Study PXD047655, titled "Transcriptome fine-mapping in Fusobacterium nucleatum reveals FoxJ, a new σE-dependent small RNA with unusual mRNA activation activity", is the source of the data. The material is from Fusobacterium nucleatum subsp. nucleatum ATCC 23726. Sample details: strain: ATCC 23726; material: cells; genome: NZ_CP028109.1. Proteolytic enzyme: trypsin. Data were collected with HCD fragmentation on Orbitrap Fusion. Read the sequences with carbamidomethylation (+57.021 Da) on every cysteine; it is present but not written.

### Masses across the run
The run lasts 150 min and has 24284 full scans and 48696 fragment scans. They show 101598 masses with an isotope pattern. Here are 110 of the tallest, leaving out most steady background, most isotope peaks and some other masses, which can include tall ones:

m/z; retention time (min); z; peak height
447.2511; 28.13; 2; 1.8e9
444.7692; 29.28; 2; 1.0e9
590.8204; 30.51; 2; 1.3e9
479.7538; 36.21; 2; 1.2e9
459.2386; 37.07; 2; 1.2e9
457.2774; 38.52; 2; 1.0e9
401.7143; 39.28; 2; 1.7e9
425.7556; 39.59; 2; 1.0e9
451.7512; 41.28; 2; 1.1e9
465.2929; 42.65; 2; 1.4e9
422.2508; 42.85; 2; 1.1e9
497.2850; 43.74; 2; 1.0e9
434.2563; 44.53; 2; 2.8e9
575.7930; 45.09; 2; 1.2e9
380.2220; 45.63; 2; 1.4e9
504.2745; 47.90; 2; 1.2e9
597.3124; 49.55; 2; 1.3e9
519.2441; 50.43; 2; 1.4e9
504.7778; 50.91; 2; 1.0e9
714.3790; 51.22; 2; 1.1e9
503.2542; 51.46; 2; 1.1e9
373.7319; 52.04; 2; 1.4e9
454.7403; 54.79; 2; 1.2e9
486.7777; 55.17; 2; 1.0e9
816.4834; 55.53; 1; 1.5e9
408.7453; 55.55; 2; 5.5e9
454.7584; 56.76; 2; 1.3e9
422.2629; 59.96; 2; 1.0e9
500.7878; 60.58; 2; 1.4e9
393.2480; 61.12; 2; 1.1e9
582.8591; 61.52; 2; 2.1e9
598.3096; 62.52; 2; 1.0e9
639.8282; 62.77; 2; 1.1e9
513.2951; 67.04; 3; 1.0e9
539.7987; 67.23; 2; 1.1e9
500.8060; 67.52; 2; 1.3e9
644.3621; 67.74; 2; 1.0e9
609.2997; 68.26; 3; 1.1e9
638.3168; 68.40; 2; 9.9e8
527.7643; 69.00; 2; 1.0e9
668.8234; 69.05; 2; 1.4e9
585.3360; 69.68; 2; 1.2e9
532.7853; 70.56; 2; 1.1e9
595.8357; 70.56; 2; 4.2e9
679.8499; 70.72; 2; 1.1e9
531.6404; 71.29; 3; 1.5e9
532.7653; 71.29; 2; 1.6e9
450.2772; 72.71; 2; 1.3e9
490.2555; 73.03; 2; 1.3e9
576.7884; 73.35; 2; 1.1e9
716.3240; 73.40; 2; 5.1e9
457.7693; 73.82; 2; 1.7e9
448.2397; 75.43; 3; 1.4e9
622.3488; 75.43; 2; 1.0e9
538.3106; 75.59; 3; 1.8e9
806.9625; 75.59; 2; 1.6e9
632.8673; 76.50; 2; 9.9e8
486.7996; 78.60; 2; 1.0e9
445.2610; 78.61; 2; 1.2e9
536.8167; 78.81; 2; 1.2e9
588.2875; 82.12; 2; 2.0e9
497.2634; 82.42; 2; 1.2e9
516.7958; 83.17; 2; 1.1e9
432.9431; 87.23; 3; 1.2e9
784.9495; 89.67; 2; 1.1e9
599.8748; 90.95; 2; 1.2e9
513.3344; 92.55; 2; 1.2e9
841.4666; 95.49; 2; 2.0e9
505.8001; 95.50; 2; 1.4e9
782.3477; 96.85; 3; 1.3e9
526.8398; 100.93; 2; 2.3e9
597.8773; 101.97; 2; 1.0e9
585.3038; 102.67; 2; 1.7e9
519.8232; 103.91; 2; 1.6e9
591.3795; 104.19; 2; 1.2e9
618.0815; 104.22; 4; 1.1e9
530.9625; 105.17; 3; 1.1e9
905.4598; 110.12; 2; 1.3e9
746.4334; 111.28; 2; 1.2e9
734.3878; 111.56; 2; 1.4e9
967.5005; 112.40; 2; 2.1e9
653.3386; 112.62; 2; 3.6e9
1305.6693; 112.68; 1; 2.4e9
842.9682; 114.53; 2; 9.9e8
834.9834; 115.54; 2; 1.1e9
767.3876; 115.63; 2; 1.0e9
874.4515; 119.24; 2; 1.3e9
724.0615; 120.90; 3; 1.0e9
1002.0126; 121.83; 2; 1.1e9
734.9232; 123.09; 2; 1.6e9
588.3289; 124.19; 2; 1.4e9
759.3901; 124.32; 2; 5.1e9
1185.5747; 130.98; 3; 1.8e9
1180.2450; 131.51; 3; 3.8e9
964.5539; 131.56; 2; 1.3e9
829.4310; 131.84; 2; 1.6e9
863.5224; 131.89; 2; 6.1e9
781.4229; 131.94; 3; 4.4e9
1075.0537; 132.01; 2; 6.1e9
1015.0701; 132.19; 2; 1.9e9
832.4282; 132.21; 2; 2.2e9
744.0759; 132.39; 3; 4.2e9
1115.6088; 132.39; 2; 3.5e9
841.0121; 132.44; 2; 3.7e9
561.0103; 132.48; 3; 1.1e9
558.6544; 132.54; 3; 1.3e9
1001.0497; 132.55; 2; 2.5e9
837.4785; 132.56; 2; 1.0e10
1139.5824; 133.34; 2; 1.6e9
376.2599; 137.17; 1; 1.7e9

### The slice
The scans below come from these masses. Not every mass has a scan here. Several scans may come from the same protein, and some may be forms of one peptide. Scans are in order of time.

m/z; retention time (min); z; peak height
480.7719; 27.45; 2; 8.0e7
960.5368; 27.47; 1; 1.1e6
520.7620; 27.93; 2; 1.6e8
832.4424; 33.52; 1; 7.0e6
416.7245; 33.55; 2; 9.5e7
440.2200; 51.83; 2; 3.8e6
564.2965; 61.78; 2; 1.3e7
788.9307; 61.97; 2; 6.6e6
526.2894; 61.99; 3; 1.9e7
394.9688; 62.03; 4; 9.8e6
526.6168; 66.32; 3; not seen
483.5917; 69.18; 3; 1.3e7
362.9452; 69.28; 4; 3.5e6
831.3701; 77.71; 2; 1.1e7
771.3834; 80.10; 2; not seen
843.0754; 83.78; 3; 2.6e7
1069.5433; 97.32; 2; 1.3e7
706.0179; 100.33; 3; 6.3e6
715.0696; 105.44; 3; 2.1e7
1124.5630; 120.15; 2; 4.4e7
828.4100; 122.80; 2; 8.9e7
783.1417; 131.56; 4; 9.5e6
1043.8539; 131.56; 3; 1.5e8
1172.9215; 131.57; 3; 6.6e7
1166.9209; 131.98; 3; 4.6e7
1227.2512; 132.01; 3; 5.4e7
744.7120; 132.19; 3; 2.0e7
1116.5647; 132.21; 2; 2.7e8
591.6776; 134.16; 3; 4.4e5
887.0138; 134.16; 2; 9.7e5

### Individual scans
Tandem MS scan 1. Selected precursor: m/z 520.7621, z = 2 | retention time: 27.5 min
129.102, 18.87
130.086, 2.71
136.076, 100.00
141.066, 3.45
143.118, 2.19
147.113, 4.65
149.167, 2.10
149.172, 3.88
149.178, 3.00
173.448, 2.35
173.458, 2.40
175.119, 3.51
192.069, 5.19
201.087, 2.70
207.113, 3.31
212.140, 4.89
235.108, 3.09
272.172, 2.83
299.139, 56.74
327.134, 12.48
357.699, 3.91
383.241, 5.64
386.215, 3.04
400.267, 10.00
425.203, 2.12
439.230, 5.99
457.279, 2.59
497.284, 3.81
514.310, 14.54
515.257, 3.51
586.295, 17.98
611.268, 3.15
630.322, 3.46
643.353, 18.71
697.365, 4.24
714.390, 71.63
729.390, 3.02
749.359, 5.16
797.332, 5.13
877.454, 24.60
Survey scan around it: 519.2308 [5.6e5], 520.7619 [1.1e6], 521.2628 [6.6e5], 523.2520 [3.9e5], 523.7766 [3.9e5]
Fragment ions: y1-H2O+ at 129.102; y1-NH3+ at 130.086; immonium Y at 136.076; y1+ at 147.113; AE internal at 201.087; YA-CO internal at 207.113; YA internal at 235.108; a2+ at 299.139; b2+ at 327.134; y6++ at 357.699; y3-NH3+ at 383.241; y3+ at 400.267; y7++ at 439.230; y4-NH3+ at 497.284; y4+ at 514.310; y5+ at 643.353; y6-NH3+ at 697.365; y6+ at 714.390; y7+ at 877.454
First choice: YYAENPRK, very high
Source protein: 2-hydroxyglutaryl-CoA dehydratase D-component (hgdB, D5RC19)

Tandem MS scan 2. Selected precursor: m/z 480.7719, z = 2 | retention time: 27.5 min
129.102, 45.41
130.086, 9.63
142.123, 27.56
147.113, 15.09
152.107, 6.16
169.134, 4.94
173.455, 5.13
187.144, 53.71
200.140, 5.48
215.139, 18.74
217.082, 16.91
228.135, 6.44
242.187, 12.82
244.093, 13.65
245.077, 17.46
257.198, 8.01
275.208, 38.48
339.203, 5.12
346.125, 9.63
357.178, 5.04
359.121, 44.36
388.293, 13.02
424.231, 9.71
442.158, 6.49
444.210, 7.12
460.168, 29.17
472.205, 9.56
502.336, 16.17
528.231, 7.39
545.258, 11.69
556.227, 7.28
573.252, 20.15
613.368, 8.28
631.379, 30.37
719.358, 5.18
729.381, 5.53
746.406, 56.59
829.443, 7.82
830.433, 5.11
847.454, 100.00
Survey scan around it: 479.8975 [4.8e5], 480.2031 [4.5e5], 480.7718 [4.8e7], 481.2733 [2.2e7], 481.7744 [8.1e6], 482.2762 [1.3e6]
Fragment ions: y1-H2O+ at 129.102; y1-NH3+ at 130.086; y1+ at 147.113; a2+ at 187.144; NL-CO internal at 200.140; b2+ at 215.139; TD internal at 217.082; NL internal at 228.135; LK internal at 242.187; EN internal at 244.093; DE internal at 245.077; y2-H2O+ at 257.198; y2+ at 275.208; TDE internal at 346.125; ENL internal at 357.178; DEN internal at 359.121; y3+ at 388.293; y7++ at 424.231; TDEN internal at 460.168; DENL internal at 472.205; y4+ at 502.336; a5+ at 545.258; b5-NH3+ at 556.227; b5+ at 573.252; y5-H2O+ at 613.368; y5+ at 631.379; y6-NH3+ at 729.381; y6+ at 746.406; y7-H2O+ at 829.443; y7-NH3+ at 830.433; y7+ at 847.454
First choice: ITDENLKK, very high
Source protein: 2-hydroxyglutaryl-CoA dehydratase D-component (hgdB, D5RC19)

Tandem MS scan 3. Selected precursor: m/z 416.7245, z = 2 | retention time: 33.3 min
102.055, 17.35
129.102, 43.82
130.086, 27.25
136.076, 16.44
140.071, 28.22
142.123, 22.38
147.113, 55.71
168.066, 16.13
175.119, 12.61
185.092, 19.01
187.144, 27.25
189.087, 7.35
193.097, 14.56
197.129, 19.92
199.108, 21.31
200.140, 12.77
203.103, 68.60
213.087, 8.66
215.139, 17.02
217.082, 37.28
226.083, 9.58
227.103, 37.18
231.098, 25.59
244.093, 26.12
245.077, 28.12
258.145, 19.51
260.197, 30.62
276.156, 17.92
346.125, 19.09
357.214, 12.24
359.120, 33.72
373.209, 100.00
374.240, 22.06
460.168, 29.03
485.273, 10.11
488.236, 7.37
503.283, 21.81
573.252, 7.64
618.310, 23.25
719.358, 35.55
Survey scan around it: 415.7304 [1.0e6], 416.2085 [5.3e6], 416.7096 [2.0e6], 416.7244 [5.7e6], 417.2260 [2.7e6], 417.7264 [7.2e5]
Against scan 2, this peptide measures about 128.09 Da lighter. Shared peaks include that scan's b2+, b5+ and y1+. Shifted by that mass: scan 2's y3+ to 260.197 (y2+ here), y4+ to 374.240 (y3+ here), y5+ to 503.283 (y4+ here), y6+ to 618.310 (y5+ here), y7+ to 719.358 (y6+ here).
Fragment ions: immonium E at 102.055; y1-H2O+ at 129.102; y1-NH3+ at 130.086; y1+ at 147.113; a2+ at 187.144; b2-H2O+ at 197.129; b2+ at 215.139; y2+ at 260.197; TDE internal at 346.125; y3-NH3+ at 357.214; DEN internal at 359.120; y3+ at 374.240; TDEN internal at 460.168; y4-H2O+ at 485.273; y4+ at 503.283; b5+ at 573.252; y5+ at 618.310; y6+ at 719.358
First choice: ITDENLK, very high
Source protein: 2-hydroxyglutaryl-CoA dehydratase D-component (hgdB, D5RC19)

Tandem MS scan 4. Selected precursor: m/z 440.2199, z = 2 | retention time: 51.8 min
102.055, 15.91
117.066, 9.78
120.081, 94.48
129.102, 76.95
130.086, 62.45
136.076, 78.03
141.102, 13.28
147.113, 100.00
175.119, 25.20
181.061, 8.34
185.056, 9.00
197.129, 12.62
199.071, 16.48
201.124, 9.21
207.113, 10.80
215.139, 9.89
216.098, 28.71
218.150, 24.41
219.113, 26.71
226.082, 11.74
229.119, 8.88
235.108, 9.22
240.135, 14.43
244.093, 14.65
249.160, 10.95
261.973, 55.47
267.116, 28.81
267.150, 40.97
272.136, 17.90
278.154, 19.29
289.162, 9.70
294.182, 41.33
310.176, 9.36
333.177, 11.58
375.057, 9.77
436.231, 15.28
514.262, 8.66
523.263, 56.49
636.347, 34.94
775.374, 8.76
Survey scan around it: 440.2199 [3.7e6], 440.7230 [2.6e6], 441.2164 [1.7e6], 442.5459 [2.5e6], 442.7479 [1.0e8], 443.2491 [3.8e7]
Fragment ions: immonium E at 102.055; immonium F at 120.081; y1+ at 175.119; a2+ at 216.098; b2-H2O+ at 226.082; b2+ at 244.093; y2-NH3+ at 272.136; y2+ at 289.162; y3+ at 436.231; y4+ at 523.263; y5+ at 636.347
First choice: NELSFNR, very high
Source protein: ATPase (HMPREF0397_0454, D5RB69)

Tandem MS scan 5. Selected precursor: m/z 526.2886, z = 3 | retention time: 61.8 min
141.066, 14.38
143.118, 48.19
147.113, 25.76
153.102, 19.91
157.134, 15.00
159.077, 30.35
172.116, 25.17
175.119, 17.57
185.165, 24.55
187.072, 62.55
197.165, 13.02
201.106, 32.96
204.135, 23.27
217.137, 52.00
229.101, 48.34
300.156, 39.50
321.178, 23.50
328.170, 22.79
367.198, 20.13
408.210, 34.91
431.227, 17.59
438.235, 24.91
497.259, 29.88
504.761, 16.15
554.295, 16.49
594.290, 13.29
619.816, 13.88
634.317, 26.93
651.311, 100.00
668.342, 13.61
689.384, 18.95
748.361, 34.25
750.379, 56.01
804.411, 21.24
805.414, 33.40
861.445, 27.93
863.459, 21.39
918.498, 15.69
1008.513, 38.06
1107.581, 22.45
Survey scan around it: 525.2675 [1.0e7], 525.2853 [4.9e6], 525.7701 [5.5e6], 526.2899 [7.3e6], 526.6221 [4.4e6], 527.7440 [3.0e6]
Fragment ions: y1+ at 175.119; PMV internal at 328.170; y7++ at 431.227; y4+ at 497.259; y8++ at 504.761; y9++ at 554.295; y10++ at 619.816; y5+ at 634.317; y11++ at 668.342; y6+ at 748.361; y7+ at 861.445; y8+ at 1008.513; y9+ at 1107.581
First choice: KIPMVFLNHGQHR, very high
Source protein: 2-hydroxyglutaryl-CoA dehydratase D-component (hgdB, D5RC19)
Likely interfering peptide: GELVGWSSSK, charge 2, m/z 525.27; its peaks: y1+ at 147.113; b2+ at 187.072; b3+ at 300.156; y3+ at 321.178; y4+ at 408.210; y5+ at 594.290; y6+ at 651.311; y7+ at 750.379; y8+ at 863.459

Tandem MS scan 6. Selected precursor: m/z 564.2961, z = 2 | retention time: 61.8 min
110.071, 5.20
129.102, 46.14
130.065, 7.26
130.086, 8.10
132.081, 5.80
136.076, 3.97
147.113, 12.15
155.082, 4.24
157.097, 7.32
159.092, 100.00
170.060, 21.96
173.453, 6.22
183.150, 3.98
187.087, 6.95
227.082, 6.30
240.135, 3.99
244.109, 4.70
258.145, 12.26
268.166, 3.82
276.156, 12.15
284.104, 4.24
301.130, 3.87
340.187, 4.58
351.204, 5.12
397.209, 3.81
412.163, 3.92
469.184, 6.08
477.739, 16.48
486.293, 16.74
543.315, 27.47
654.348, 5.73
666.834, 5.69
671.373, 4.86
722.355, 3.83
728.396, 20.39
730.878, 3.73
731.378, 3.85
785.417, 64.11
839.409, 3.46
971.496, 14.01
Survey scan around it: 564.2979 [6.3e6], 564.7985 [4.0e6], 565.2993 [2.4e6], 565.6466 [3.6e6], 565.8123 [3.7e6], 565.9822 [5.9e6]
Fragment ions: a2+ at 129.102; y1-NH3+ at 130.086; y1+ at 147.113; GP internal at 155.082; b2+ at 157.097; immonium W at 159.092; WG internal at 244.109; y2-H2O+ at 258.145; GPI internal at 268.166; y2+ at 276.156; WGG internal at 301.130; PIE internal at 340.187; GPIE internal at 397.209; y9-NH3++ at 477.739; y4+ at 486.293; y5+ at 543.315; y6-NH3+ at 654.348; y6+ at 671.373; y7+ at 728.396; y8+ at 785.417; y9+ at 971.496
First choice: GVWGGQGPIEK, very high
Source protein: 2-hydroxyglutaryl-CoA dehydratase D-component (hgdB, D5RC19)

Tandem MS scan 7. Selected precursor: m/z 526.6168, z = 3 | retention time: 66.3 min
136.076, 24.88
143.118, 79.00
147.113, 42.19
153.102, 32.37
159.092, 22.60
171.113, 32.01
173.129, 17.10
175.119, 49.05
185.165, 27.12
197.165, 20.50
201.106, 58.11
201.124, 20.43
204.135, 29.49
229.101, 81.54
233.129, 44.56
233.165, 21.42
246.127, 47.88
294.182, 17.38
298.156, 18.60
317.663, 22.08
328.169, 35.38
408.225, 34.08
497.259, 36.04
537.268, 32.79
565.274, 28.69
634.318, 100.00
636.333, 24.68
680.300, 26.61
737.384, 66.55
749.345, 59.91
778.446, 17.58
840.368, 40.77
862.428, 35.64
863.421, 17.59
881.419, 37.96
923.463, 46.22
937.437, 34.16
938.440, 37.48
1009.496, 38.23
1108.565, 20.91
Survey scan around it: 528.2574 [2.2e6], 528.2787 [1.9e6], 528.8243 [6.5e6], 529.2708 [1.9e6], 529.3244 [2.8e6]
Relative to scan 5, the neutral mass is about 0.98 Da heavier. The peaks in common include scan 5's y1+, y4+ and y5+. Moved by the same mass: scan 5's y6+ to 749.345, y7+ to 862.428, y8+ to 1009.496, y9+ to 1108.565.
Fragment ions: y1+ at 175.119; y5++ at 317.663; PMV internal at 328.169; y4+ at 497.259; y5+ at 634.318; y6+ at 749.345; y7+ at 862.428; y8+ at 1009.496; y9+ at 1108.565
First choice: KIPMVFLN(deam)HGQHR, very high
Source protein: 2-hydroxyglutaryl-CoA dehydratase D-component (hgdB, D5RC19)

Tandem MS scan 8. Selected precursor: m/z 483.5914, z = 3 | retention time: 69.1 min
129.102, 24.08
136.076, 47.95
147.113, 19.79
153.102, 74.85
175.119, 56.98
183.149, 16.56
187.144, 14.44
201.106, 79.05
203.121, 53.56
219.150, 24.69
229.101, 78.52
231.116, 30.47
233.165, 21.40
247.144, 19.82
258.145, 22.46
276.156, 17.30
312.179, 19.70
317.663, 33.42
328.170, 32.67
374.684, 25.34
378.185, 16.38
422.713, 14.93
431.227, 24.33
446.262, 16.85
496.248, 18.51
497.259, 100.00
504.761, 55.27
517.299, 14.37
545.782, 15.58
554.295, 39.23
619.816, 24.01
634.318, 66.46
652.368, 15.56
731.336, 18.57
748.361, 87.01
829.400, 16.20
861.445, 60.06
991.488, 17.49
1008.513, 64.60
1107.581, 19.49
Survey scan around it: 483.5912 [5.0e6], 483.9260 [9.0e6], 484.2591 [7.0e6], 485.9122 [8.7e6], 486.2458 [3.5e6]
Compared with scan 5, this peptide measures about 128.09 Da lighter. Shared peaks include scan 5's y6+, y7+, y7++, y8+, y8++, y9+, y9++ and y10++.
Fragment ions: y1+ at 175.119; a2+ at 183.149; PM-CO internal at 201.106; MV-CO internal at 203.121; VF-CO internal at 219.150; PM internal at 229.101; MV internal at 231.116; VF internal at 247.144; y2+ at 312.179; y5++ at 317.663; PMV internal at 328.170; y6++ at 374.684; MVF internal at 378.185; y7-NH3++ at 422.713; y7++ at 431.227; y8-NH3++ at 496.248; y4+ at 497.259; y8++ at 504.761; y9-NH3++ at 545.782; y9++ at 554.295; y10++ at 619.816; y5+ at 634.318; y6-NH3+ at 731.336; y6+ at 748.361; y7+ at 861.445; y8-NH3+ at 991.488; y8+ at 1008.513; y9+ at 1107.581
First choice: IPMVFLNHGQHR, very high
Source protein: 2-hydroxyglutaryl-CoA dehydratase D-component (hgdB, D5RC19)

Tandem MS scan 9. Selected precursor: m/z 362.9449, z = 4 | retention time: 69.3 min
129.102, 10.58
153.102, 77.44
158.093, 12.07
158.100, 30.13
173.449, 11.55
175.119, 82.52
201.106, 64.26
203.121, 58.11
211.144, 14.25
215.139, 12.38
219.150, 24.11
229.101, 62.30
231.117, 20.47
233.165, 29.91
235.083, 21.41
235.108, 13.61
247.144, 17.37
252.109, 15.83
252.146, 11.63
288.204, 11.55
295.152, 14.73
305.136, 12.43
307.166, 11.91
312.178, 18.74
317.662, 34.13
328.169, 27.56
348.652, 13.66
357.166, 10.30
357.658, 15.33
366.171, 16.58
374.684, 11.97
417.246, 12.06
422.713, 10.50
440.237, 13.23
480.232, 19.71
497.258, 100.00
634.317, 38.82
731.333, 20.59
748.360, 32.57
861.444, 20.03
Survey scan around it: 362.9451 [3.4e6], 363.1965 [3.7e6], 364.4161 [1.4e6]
Same neutral mass as scan 8, at another charge and at about the same time. Recurring here: scan 8's y1+, y2+, y4+, y5+, y5++, y6+, y6++ and y7+.
Fragment ions: y1-NH3+ at 158.093; y1+ at 175.119; PM-CO internal at 201.106; MV-CO internal at 203.121; b2+ at 211.144; VF-CO internal at 219.150; PM internal at 229.101; MV internal at 231.117; VF internal at 247.144; NH internal at 252.109; y2-NH3+ at 295.152; y2+ at 312.178; y5++ at 317.662; PMV internal at 328.169; y6-NH3++ at 366.171; y6++ at 374.684; y7-NH3++ at 422.713; y3+ at 440.237; y4-NH3+ at 480.232; y4+ at 497.258; y5+ at 634.317; y6-NH3+ at 731.333; y6+ at 748.360; y7+ at 861.444
First choice: IPMVFLNHGQHR, very high
Source protein: 2-hydroxyglutaryl-CoA dehydratase D-component (hgdB, D5RC19)

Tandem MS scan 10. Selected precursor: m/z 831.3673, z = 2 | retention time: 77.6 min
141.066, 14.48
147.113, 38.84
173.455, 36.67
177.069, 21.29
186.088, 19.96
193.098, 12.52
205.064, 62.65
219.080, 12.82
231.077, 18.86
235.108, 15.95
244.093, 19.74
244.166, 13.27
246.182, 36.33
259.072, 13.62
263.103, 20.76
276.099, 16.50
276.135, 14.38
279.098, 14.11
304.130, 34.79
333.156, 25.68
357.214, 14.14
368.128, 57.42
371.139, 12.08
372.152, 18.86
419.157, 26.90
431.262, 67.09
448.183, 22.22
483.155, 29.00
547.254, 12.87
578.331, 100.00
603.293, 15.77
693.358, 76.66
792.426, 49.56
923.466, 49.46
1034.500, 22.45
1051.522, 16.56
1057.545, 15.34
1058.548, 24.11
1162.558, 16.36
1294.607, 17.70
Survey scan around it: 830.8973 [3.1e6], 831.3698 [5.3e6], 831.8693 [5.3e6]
Fragment ions: b2-CH4SO+ at 141.066; y1+ at 147.113; a2+ at 177.069; GQ internal at 186.088; b2+ at 205.064; DF-CO internal at 235.108; DQ internal at 244.093; y2+ at 246.182; DF internal at 263.103; YD internal at 279.098; b3-CH4SO+ at 304.130; FGQ internal at 333.156; y3-NH3+ at 357.214; b3+ at 368.128; DQQ internal at 372.152; b4-CH4SO+ at 419.157; y4+ at 431.262; DFGQ internal at 448.183; b4+ at 483.155; y5+ at 578.331; y6+ at 693.358; y7+ at 792.426; y8+ at 923.466; y9-NH3+ at 1034.500; y9+ at 1051.522; y10-NH3+ at 1162.558; y11+ at 1294.607
First choice: M(ox)GYDQQMVDFGQVK, very high
Source protein: 2-hydroxyglutaryl-CoA dehydratase D-component (hgdB, D5RC19)

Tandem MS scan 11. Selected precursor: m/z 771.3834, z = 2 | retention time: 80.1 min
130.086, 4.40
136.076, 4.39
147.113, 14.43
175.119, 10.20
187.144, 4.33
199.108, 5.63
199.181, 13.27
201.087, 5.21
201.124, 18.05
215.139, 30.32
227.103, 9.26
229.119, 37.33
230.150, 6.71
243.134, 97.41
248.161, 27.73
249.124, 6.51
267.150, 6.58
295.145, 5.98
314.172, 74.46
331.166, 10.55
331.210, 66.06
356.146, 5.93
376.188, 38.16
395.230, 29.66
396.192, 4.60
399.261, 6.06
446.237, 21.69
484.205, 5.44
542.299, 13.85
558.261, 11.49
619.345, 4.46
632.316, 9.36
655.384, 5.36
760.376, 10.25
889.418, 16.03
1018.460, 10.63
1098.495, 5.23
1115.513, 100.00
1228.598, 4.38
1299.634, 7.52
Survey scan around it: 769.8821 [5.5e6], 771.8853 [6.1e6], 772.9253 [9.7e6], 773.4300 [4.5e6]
Fragment ions: y1+ at 175.119; PE-CO internal at 199.108; EA internal at 201.087; a2+ at 215.139; PE internal at 227.103; b2+ at 243.134; b3+ at 314.172; y3+ at 331.210; PEE internal at 356.146; y4+ at 446.237; PEEQ internal at 484.205; y9++ at 558.261; y5+ at 632.316; y6+ at 760.376; y7+ at 889.418; y8+ at 1018.460; y9-NH3+ at 1098.495; y9+ at 1115.513; y10+ at 1228.598; y11+ at 1299.634
First choice: LEALPEEQWDGVR, very high
Source protein: 2-hydroxyglutaryl-CoA dehydratase D-component (hgdB, D5RC19)

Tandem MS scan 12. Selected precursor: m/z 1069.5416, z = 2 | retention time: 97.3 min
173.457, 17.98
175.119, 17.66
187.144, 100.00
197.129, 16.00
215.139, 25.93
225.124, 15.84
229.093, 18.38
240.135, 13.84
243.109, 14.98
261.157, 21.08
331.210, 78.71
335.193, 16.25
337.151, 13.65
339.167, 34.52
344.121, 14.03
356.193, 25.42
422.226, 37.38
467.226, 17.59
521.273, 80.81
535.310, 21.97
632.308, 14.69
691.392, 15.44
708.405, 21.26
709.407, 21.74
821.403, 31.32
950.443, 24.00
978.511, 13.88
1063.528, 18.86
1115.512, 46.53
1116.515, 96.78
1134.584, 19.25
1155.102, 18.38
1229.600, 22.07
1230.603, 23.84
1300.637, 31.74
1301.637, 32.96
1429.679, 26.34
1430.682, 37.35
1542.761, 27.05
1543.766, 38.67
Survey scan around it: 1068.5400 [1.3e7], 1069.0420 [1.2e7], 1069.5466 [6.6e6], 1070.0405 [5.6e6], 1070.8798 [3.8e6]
Compared with scan 11, the neutral mass is about 596.32 Da heavier. Recurring here: scan 11's y1+, y3+, y5+ and y9+.
Fragment ions: y1+ at 175.119; y3+ at 331.210; y5+ at 632.308; y9+ at 1115.512
First choice: ILNQQLEALPEEQWDGVR, low
Source protein: a variant or close relative of 2-hydroxyglutaryl-CoA dehydratase D-component (hgdB, D5RC19), if the peptide is right

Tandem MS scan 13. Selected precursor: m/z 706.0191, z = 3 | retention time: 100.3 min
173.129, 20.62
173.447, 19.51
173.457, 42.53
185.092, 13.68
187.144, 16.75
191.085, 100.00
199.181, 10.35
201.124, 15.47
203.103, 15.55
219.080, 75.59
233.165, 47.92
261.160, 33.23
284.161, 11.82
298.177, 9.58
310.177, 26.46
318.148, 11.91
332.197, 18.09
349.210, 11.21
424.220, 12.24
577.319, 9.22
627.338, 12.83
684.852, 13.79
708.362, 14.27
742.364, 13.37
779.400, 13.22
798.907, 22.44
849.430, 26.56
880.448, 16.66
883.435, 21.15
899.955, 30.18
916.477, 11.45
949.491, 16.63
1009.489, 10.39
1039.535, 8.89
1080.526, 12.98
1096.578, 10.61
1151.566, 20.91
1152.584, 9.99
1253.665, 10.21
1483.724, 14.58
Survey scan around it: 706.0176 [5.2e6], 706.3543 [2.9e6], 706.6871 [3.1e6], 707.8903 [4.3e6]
Fragment ions: VT-CO internal at 173.129; TT-H2O internal at 185.092; a2+ at 191.085; VT internal at 201.124; TT internal at 203.103; b2+ at 219.080; y2+ at 310.177; b3+ at 318.148; y3+ at 424.220; y10++ at 627.338; y11++ at 684.852; y12++ at 742.364; y13++ at 798.907; y14++ at 849.430; y7+ at 883.435; y15++ at 899.955; y16++ at 949.491; y8+ at 1039.535; y10+ at 1253.665; y12+ at 1483.724
First choice: SMVTTLDDTLRPFSQNYK, very high
Source protein: 2-hydroxyglutaryl-CoA dehydratase D-component (hgdB, D5RC19)

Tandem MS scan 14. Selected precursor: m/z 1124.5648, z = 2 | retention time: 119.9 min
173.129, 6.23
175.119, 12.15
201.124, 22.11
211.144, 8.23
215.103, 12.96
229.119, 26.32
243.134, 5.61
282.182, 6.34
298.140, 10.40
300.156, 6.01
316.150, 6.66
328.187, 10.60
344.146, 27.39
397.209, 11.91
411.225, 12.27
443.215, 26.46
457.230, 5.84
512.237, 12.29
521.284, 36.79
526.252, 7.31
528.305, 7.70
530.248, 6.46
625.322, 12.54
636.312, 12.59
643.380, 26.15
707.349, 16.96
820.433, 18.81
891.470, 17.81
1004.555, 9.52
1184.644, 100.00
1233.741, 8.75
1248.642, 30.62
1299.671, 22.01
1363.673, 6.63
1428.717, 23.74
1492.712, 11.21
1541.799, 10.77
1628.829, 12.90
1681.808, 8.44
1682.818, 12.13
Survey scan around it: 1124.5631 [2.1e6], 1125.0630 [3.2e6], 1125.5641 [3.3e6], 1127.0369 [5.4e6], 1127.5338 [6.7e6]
Fragment ions: LS-CO internal at 173.129; y1+ at 175.119; LS internal at 201.124; b2+ at 215.103; DI internal at 229.119; IE internal at 243.134; DLS-H2O internal at 298.140; LAD internal at 300.156; DLS internal at 316.150; b3+ at 328.187; DID internal at 344.146; b4+ at 443.215; DIDL internal at 457.230; y4+ at 521.284; b6-H2O+ at 625.322; y5+ at 636.312; y6+ at 707.349; y7+ at 820.433; y8+ at 891.470; y9+ at 1004.555; y11-CH4SO+ at 1184.644; y11+ at 1248.642; y12-CH4SO+ at 1299.671; y12+ at 1363.673; y13-CH4SO+ at 1428.717; y13+ at 1492.712; y14-CH4SO+ at 1541.799; y15-CH4SO+ at 1628.829
First choice: VDIDLSIEDPM(ox)LALADQFAR, high
Source protein: 2-hydroxyglutaryl-CoA dehydratase D-component (hgdB, D5RC19)

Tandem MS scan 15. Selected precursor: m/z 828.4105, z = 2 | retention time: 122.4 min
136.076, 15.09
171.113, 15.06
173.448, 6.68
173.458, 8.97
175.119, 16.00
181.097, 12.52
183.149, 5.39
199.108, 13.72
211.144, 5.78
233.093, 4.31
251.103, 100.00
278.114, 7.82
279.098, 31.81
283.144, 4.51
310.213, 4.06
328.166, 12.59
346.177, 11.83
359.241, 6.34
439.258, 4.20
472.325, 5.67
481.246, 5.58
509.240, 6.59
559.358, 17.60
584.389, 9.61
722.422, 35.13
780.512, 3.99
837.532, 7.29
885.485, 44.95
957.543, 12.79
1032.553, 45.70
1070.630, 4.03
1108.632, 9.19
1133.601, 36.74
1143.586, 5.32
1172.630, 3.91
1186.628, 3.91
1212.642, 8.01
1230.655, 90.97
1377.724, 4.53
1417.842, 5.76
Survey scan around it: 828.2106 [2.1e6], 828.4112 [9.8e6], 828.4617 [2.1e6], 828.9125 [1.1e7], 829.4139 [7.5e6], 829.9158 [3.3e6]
Fragment ions: immonium Y at 136.076; PT-CO internal at 171.113; y1+ at 175.119; PT-H2O internal at 181.097; PT internal at 199.108; a2+ at 251.103; b2+ at 279.098; FPT-H2O internal at 328.166; FPT internal at 346.177; y3+ at 359.241; y4+ at 472.325; YFPT internal at 509.240; y5+ at 559.358; y6+ at 722.422; y7+ at 885.485; y8+ at 1032.553; y9+ at 1133.601; y10-H2O+ at 1212.642; y10+ at 1230.655; y11+ at 1377.724
First choice: DYFPTFYYSLALR, very high
Source protein: 2-hydroxyglutaryl-CoA dehydratase D-component (hgdB, D5RC19)
Likely interfering peptide: YNLKPLVEIVATGTGGVDPLVMGM(ox)GPVPAIRK, charge 4, m/z 827.96; its peaks: b2+ at 278.114; y5+ at 584.389; y7+ at 780.512; y8+ at 837.532; b8+ at 957.543; b9+ at 1070.630; y11+ at 1172.630

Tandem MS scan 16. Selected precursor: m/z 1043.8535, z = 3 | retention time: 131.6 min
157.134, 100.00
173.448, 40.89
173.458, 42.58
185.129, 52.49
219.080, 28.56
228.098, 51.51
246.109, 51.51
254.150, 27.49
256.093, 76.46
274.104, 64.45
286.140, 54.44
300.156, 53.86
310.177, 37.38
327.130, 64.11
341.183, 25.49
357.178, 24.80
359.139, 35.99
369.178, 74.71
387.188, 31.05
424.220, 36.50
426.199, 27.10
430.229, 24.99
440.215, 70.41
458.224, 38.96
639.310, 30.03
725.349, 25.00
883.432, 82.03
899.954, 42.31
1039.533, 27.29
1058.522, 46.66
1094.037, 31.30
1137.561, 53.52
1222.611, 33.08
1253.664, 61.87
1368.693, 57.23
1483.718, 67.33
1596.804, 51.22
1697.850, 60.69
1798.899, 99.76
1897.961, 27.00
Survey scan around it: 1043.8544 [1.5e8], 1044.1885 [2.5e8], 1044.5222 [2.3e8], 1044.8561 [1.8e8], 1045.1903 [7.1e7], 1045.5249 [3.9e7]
Compared with scan 13, the neutral mass is about 1013.50 Da heavier. The peaks in common include scan 13's y2+, y3+, y7+, y8+, y10+, y12+ and y15++.
Fragment ions: a2+ at 157.134; b2+ at 185.129; SM internal at 219.080; SAS-H2O internal at 228.098; SAS internal at 246.109; DGT-H2O internal at 256.093; DGT internal at 274.104; LDG internal at 286.140; b3+ at 300.156; y2+ at 310.177; b4+ at 357.178; LDGT internal at 387.188; y3+ at 424.220; a5+ at 430.229; b5-H2O+ at 440.215; b5+ at 458.224; y5+ at 639.310; b8-H2O+ at 725.349; y7+ at 883.432; y15++ at 899.954; y8+ at 1039.533; y18++ at 1058.522; y19++ at 1094.037; y20++ at 1137.561; y22++ at 1222.611; y10+ at 1253.664; y11+ at 1368.693; y12+ at 1483.718; y13+ at 1596.804; y14+ at 1697.850; y15+ at 1798.899; y16+ at 1897.961
First choice: ALDGTLDGLSASMVTTLDDTLRPFSQNYK, very high
Source protein: 2-hydroxyglutaryl-CoA dehydratase D-component (hgdB, D5RC19)

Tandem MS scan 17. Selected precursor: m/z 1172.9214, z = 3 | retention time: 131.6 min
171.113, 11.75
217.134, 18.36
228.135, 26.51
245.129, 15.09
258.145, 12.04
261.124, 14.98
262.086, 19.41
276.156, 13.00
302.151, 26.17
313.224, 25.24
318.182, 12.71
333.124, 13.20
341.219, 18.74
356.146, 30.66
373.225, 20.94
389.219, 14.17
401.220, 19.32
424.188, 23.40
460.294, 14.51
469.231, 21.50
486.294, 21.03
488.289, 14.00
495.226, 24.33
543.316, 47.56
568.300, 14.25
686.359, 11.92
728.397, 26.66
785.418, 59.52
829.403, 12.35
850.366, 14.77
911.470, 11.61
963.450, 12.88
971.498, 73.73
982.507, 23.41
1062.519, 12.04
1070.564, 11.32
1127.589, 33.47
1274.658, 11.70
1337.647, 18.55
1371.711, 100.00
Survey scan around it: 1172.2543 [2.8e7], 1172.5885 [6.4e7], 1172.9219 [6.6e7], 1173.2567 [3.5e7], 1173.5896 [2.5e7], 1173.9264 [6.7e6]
Fragment ions: b2+ at 171.113; FP-CO internal at 217.134; b3+ at 228.135; FP internal at 245.129; y2-H2O+ at 258.145; PY internal at 261.124; GGM(ox) internal at 262.086; y2+ at 276.156; PFG internal at 302.151; a4+ at 313.224; GIF internal at 318.182; AGGM(ox) internal at 333.124; b4+ at 341.219; PEE internal at 356.146; VPFG internal at 401.220; PYY internal at 424.188; a5+ at 460.294; PEEI internal at 469.231; y4+ at 486.294; b5+ at 488.289; PYYA internal at 495.226; y5+ at 543.316; PEEIV internal at 568.300; y13++ at 686.359; y7+ at 728.397; y8+ at 785.418; y16-NH3++ at 829.403; b8+ at 911.470; y9+ at 971.498; b9+ at 982.507; y10+ at 1070.564; y11+ at 1127.589; y12+ at 1274.658; b12+ at 1337.647; y13+ at 1371.711
First choice: AVGIFPYYAPEEIVYAGGM(ox)VPFGVWGGQGPIEK via the M+2 peak, very high
Source protein: 2-hydroxyglutaryl-CoA dehydratase D-component (hgdB, D5RC19)

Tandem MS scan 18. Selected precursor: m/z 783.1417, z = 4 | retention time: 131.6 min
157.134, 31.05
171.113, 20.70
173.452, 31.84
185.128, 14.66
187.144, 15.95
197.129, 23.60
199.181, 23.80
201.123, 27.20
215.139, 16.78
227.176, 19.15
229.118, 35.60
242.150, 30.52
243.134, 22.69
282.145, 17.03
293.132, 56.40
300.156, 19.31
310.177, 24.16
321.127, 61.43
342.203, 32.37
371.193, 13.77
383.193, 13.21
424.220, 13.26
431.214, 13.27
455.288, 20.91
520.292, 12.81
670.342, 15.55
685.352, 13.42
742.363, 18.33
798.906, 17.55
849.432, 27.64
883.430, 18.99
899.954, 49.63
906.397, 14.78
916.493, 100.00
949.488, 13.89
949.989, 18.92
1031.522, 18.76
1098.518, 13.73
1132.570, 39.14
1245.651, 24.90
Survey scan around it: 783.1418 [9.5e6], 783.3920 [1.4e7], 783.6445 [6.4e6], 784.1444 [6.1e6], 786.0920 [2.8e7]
Same neutral mass as scan 16, in a different charge state and at about the same time. Recurring here: scan 16's b2+, b3+, y2+, y3+, y7+ and y15++.
Fragment ions: a2+ at 157.134; b2+ at 185.128; b3-H2O+ at 282.145; b3+ at 300.156; y2+ at 310.177; y3+ at 424.220; TTLD internal at 431.214; y12++ at 742.363; y13++ at 798.906; y14++ at 849.432; y7+ at 883.430; y15++ at 899.954; y16++ at 949.488; y16++ iso1 at 949.989
First choice: ALDGTLDGLSASMVTTLDDTLRPFSQNYK, high
Source protein: 2-hydroxyglutaryl-CoA dehydratase D-component (hgdB, D5RC19)

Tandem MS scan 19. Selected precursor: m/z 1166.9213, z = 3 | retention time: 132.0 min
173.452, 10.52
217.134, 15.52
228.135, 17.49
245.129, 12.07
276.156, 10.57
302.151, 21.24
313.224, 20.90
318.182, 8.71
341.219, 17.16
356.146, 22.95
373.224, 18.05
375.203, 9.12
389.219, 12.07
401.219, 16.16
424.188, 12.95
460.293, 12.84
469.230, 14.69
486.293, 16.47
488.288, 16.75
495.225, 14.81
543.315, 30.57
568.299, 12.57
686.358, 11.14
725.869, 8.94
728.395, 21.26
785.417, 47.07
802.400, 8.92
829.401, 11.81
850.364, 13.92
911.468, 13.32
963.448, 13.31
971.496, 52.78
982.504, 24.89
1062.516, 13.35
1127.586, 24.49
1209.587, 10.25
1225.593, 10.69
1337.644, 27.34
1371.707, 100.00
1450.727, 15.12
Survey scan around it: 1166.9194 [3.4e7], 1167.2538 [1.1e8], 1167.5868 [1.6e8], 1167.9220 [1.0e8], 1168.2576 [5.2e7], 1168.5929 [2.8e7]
Relative to scan 6, this peptide measures about 2371.16 Da heavier. The peaks in common include that scan's y2+, y4+, y5+, y7+, y8+ and y9+.
Fragment ions: FP-CO internal at 217.134; b3+ at 228.135; FP internal at 245.129; y2+ at 276.156; PFG internal at 302.151; a4+ at 313.224; GIF internal at 318.182; b4+ at 341.219; PEE internal at 356.146; VPFG internal at 401.219; PYY internal at 424.188; a5+ at 460.293; PEEI internal at 469.230; y4+ at 486.293; b5+ at 488.288; PYYA internal at 495.225; y5+ at 543.315; PEEIV internal at 568.299; y13++ at 686.358; y7+ at 728.395; y8+ at 785.417; b8+ at 911.468; y9+ at 971.496; b9+ at 982.504; y11+ at 1127.586; b12+ at 1337.644; y13+ at 1371.707; b13+ at 1450.727
First choice: AVGIFPYYAPEEIVYAGGMVPFGVWGGQGPIEK, high
Source protein: 2-hydroxyglutaryl-CoA dehydratase D-component (hgdB, D5RC19)

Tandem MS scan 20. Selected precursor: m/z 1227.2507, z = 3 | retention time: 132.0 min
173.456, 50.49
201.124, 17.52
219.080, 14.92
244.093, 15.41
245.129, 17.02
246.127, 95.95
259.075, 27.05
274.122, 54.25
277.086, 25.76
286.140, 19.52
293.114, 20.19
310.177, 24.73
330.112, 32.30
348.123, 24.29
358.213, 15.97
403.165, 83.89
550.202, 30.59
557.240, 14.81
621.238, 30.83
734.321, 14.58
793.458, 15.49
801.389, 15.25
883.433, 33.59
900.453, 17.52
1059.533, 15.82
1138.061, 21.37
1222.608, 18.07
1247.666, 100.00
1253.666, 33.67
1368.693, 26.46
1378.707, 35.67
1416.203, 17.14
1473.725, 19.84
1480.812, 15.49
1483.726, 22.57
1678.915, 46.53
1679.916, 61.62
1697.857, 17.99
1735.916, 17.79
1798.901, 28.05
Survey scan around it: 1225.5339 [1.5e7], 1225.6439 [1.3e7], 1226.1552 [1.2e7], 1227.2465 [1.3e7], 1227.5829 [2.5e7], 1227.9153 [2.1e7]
Fragment ions: LS internal at 201.124; M(ox)A internal at 219.080; PF internal at 245.129; a2+ at 246.127; EM(ox)-H2O internal at 259.075; b2+ at 274.122; EM(ox) internal at 277.086; LDG internal at 286.140; y2+ at 310.177; EM(ox)A-H2O internal at 330.112; EM(ox)A internal at 348.123; b3+ at 403.165; b4+ at 550.202; b5-CH4SO+ at 557.240; b5+ at 621.238; b6+ at 734.321; y7+ at 883.433; y22++ at 1222.608; y10+ at 1253.666; y11+ at 1368.693; y12+ at 1483.726; y14+ at 1697.857; y15+ at 1798.901
First choice: CLEM(ox)ALDGTLDGLSASMVTTLDDTLRPFSQNYK via the M+1 peak, high
Source protein: 2-hydroxyglutaryl-CoA dehydratase D-component (hgdB, D5RC19)

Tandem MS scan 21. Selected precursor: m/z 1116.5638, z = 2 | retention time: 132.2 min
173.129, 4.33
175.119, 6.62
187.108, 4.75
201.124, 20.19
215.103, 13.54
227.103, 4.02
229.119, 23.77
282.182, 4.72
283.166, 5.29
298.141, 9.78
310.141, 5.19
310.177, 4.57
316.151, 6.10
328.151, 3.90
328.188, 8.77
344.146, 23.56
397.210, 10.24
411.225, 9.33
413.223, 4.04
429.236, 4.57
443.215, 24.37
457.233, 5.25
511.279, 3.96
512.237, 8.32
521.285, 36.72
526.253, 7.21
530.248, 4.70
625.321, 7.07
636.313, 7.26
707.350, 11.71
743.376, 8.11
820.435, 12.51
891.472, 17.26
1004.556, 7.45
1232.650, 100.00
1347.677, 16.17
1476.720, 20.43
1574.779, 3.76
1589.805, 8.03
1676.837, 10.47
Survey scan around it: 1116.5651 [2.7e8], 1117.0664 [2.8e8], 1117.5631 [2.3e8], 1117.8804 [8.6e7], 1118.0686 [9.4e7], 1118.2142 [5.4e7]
Relative to scan 14, this peptide measures about 16.00 Da lighter. The peaks in common include scan 14's b4+, y1+, y4+, y5+, y6+, y7+, y8+ and y9+. Moved by the same mass: scan 14's y11+ to 1232.650, y12+ to 1347.677, y13+ to 1476.720.
Fragment ions: LS-CO internal at 173.129; y1+ at 175.119; a2+ at 187.108; LS internal at 201.124; b2+ at 215.103; DI internal at 229.119; DLS-H2O internal at 298.141; b3-H2O+ at 310.177; DLS internal at 316.151; b3+ at 328.188; DID internal at 344.146; PMLA internal at 413.223; IDLS internal at 429.236; b4+ at 443.215; DIDL internal at 457.233; y4+ at 521.285; b6-H2O+ at 625.321; y5+ at 636.313; y6+ at 707.350; y7+ at 820.435; y8+ at 891.472; y9+ at 1004.556; y11+ at 1232.650; y12+ at 1347.677; y13+ at 1476.720; y14+ at 1589.805; y15+ at 1676.837
First choice: VDIDLSIEDPMLALADQFAR, very high
Source protein: 2-hydroxyglutaryl-CoA dehydratase D-component (hgdB, D5RC19)

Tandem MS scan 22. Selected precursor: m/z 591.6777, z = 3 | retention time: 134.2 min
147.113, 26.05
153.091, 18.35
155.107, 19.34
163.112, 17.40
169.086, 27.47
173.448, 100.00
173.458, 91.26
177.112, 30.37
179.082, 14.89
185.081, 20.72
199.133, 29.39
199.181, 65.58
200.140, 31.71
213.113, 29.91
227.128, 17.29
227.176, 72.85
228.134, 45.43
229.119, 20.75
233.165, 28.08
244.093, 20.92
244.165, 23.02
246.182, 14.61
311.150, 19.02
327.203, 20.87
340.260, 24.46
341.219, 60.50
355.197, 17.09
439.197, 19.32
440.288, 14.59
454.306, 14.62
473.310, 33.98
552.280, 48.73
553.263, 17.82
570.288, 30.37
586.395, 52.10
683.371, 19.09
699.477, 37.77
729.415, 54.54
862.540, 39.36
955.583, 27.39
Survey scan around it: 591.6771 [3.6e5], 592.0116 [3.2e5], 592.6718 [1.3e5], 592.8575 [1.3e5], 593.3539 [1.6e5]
Fragment ions: y1+ at 147.113; b2+ at 244.093; y2+ at 246.182; VNL internal at 327.203; NLI internal at 341.219; b4-H2O+ at 439.197; VNLI internal at 440.288; LINL internal at 454.306; y4+ at 473.310; b5-H2O+ at 552.280; b5-NH3+ at 553.263; b5+ at 570.288; y5+ at 586.395; b6+ at 683.371; y6+ at 699.477; y7+ at 862.540
First choice: ENVNLIVEYLINLVK, very high
Source protein: ATPase (HMPREF0397_0454, D5RB69)

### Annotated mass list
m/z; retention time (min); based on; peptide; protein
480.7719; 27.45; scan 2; ITDENLKK; hgdB
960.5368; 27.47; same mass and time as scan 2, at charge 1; ITDENLKK; hgdB
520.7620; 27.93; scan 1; YYAENPRK; hgdB
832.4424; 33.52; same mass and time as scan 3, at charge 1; ITDENLK; hgdB
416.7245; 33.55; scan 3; ITDENLK; hgdB
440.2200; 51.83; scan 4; NELSFNR; ATPase (D5RB69)
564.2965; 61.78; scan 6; GVWGGQGPIEK; hgdB
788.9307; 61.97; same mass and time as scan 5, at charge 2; KIPMVFLNHGQHR; hgdB
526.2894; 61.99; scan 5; KIPMVFLNHGQHR; hgdB
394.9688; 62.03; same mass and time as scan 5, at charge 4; KIPMVFLNHGQHR; hgdB
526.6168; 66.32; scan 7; KIPMVFLN(deam)HGQHR; hgdB
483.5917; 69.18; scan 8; IPMVFLNHGQHR; hgdB
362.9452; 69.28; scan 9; IPMVFLNHGQHR; hgdB
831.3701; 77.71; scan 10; M(ox)GYDQQMVDFGQVK; hgdB
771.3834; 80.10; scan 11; LEALPEEQWDGVR; hgdB
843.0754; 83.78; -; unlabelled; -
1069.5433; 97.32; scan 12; ILNQQLEALPEEQWDGVR (uncertain); a variant or close relative of hgdB, if the peptide is right
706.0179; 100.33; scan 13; SMVTTLDDTLRPFSQNYK; hgdB
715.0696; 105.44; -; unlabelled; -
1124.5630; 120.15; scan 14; VDIDLSIEDPM(ox)LALADQFAR; hgdB
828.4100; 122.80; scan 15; DYFPTFYYSLALR; hgdB
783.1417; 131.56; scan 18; ALDGTLDGLSASMVTTLDDTLRPFSQNYK; hgdB
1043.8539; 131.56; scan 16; ALDGTLDGLSASMVTTLDDTLRPFSQNYK; hgdB
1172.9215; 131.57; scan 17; AVGIFPYYAPEEIVYAGGM(ox)VPFGVWGGQGPIEK via the M+2 peak; hgdB
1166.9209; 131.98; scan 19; AVGIFPYYAPEEIVYAGGMVPFGVWGGQGPIEK; hgdB
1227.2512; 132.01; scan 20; CLEM(ox)ALDGTLDGLSASMVTTLDDTLRPFSQNYK via the M+1 peak; hgdB
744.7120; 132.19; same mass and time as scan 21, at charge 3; VDIDLSIEDPMLALADQFAR; hgdB
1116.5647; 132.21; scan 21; VDIDLSIEDPMLALADQFAR; hgdB
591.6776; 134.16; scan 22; ENVNLIVEYLINLVK; ATPase (D5RB69)
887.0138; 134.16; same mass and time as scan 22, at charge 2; ENVNLIVEYLINLVK; ATPase (D5RB69)

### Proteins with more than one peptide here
- Scans 1, 2, 3, 5, 6, 7, 8, 9, 10, 11, 13, 14, 15, 16, 17, 18, 19, 20 and 21: 14 peptides of 2-hydroxyglutaryl-CoA dehydratase D-component (hgdB, D5RC19). These scans cover residues 13-20, 32-64, 67-112, 118-130, 158-165, 222-234, 272-291 and 354-367 of its 382 residues. Scan 12 may belong here too.
- Scans 4 and 22: 2 peptides of ATPase (HMPREF0397_0454, D5RB69). These scans cover residues 8-14 and 243-257 of its 289 residues.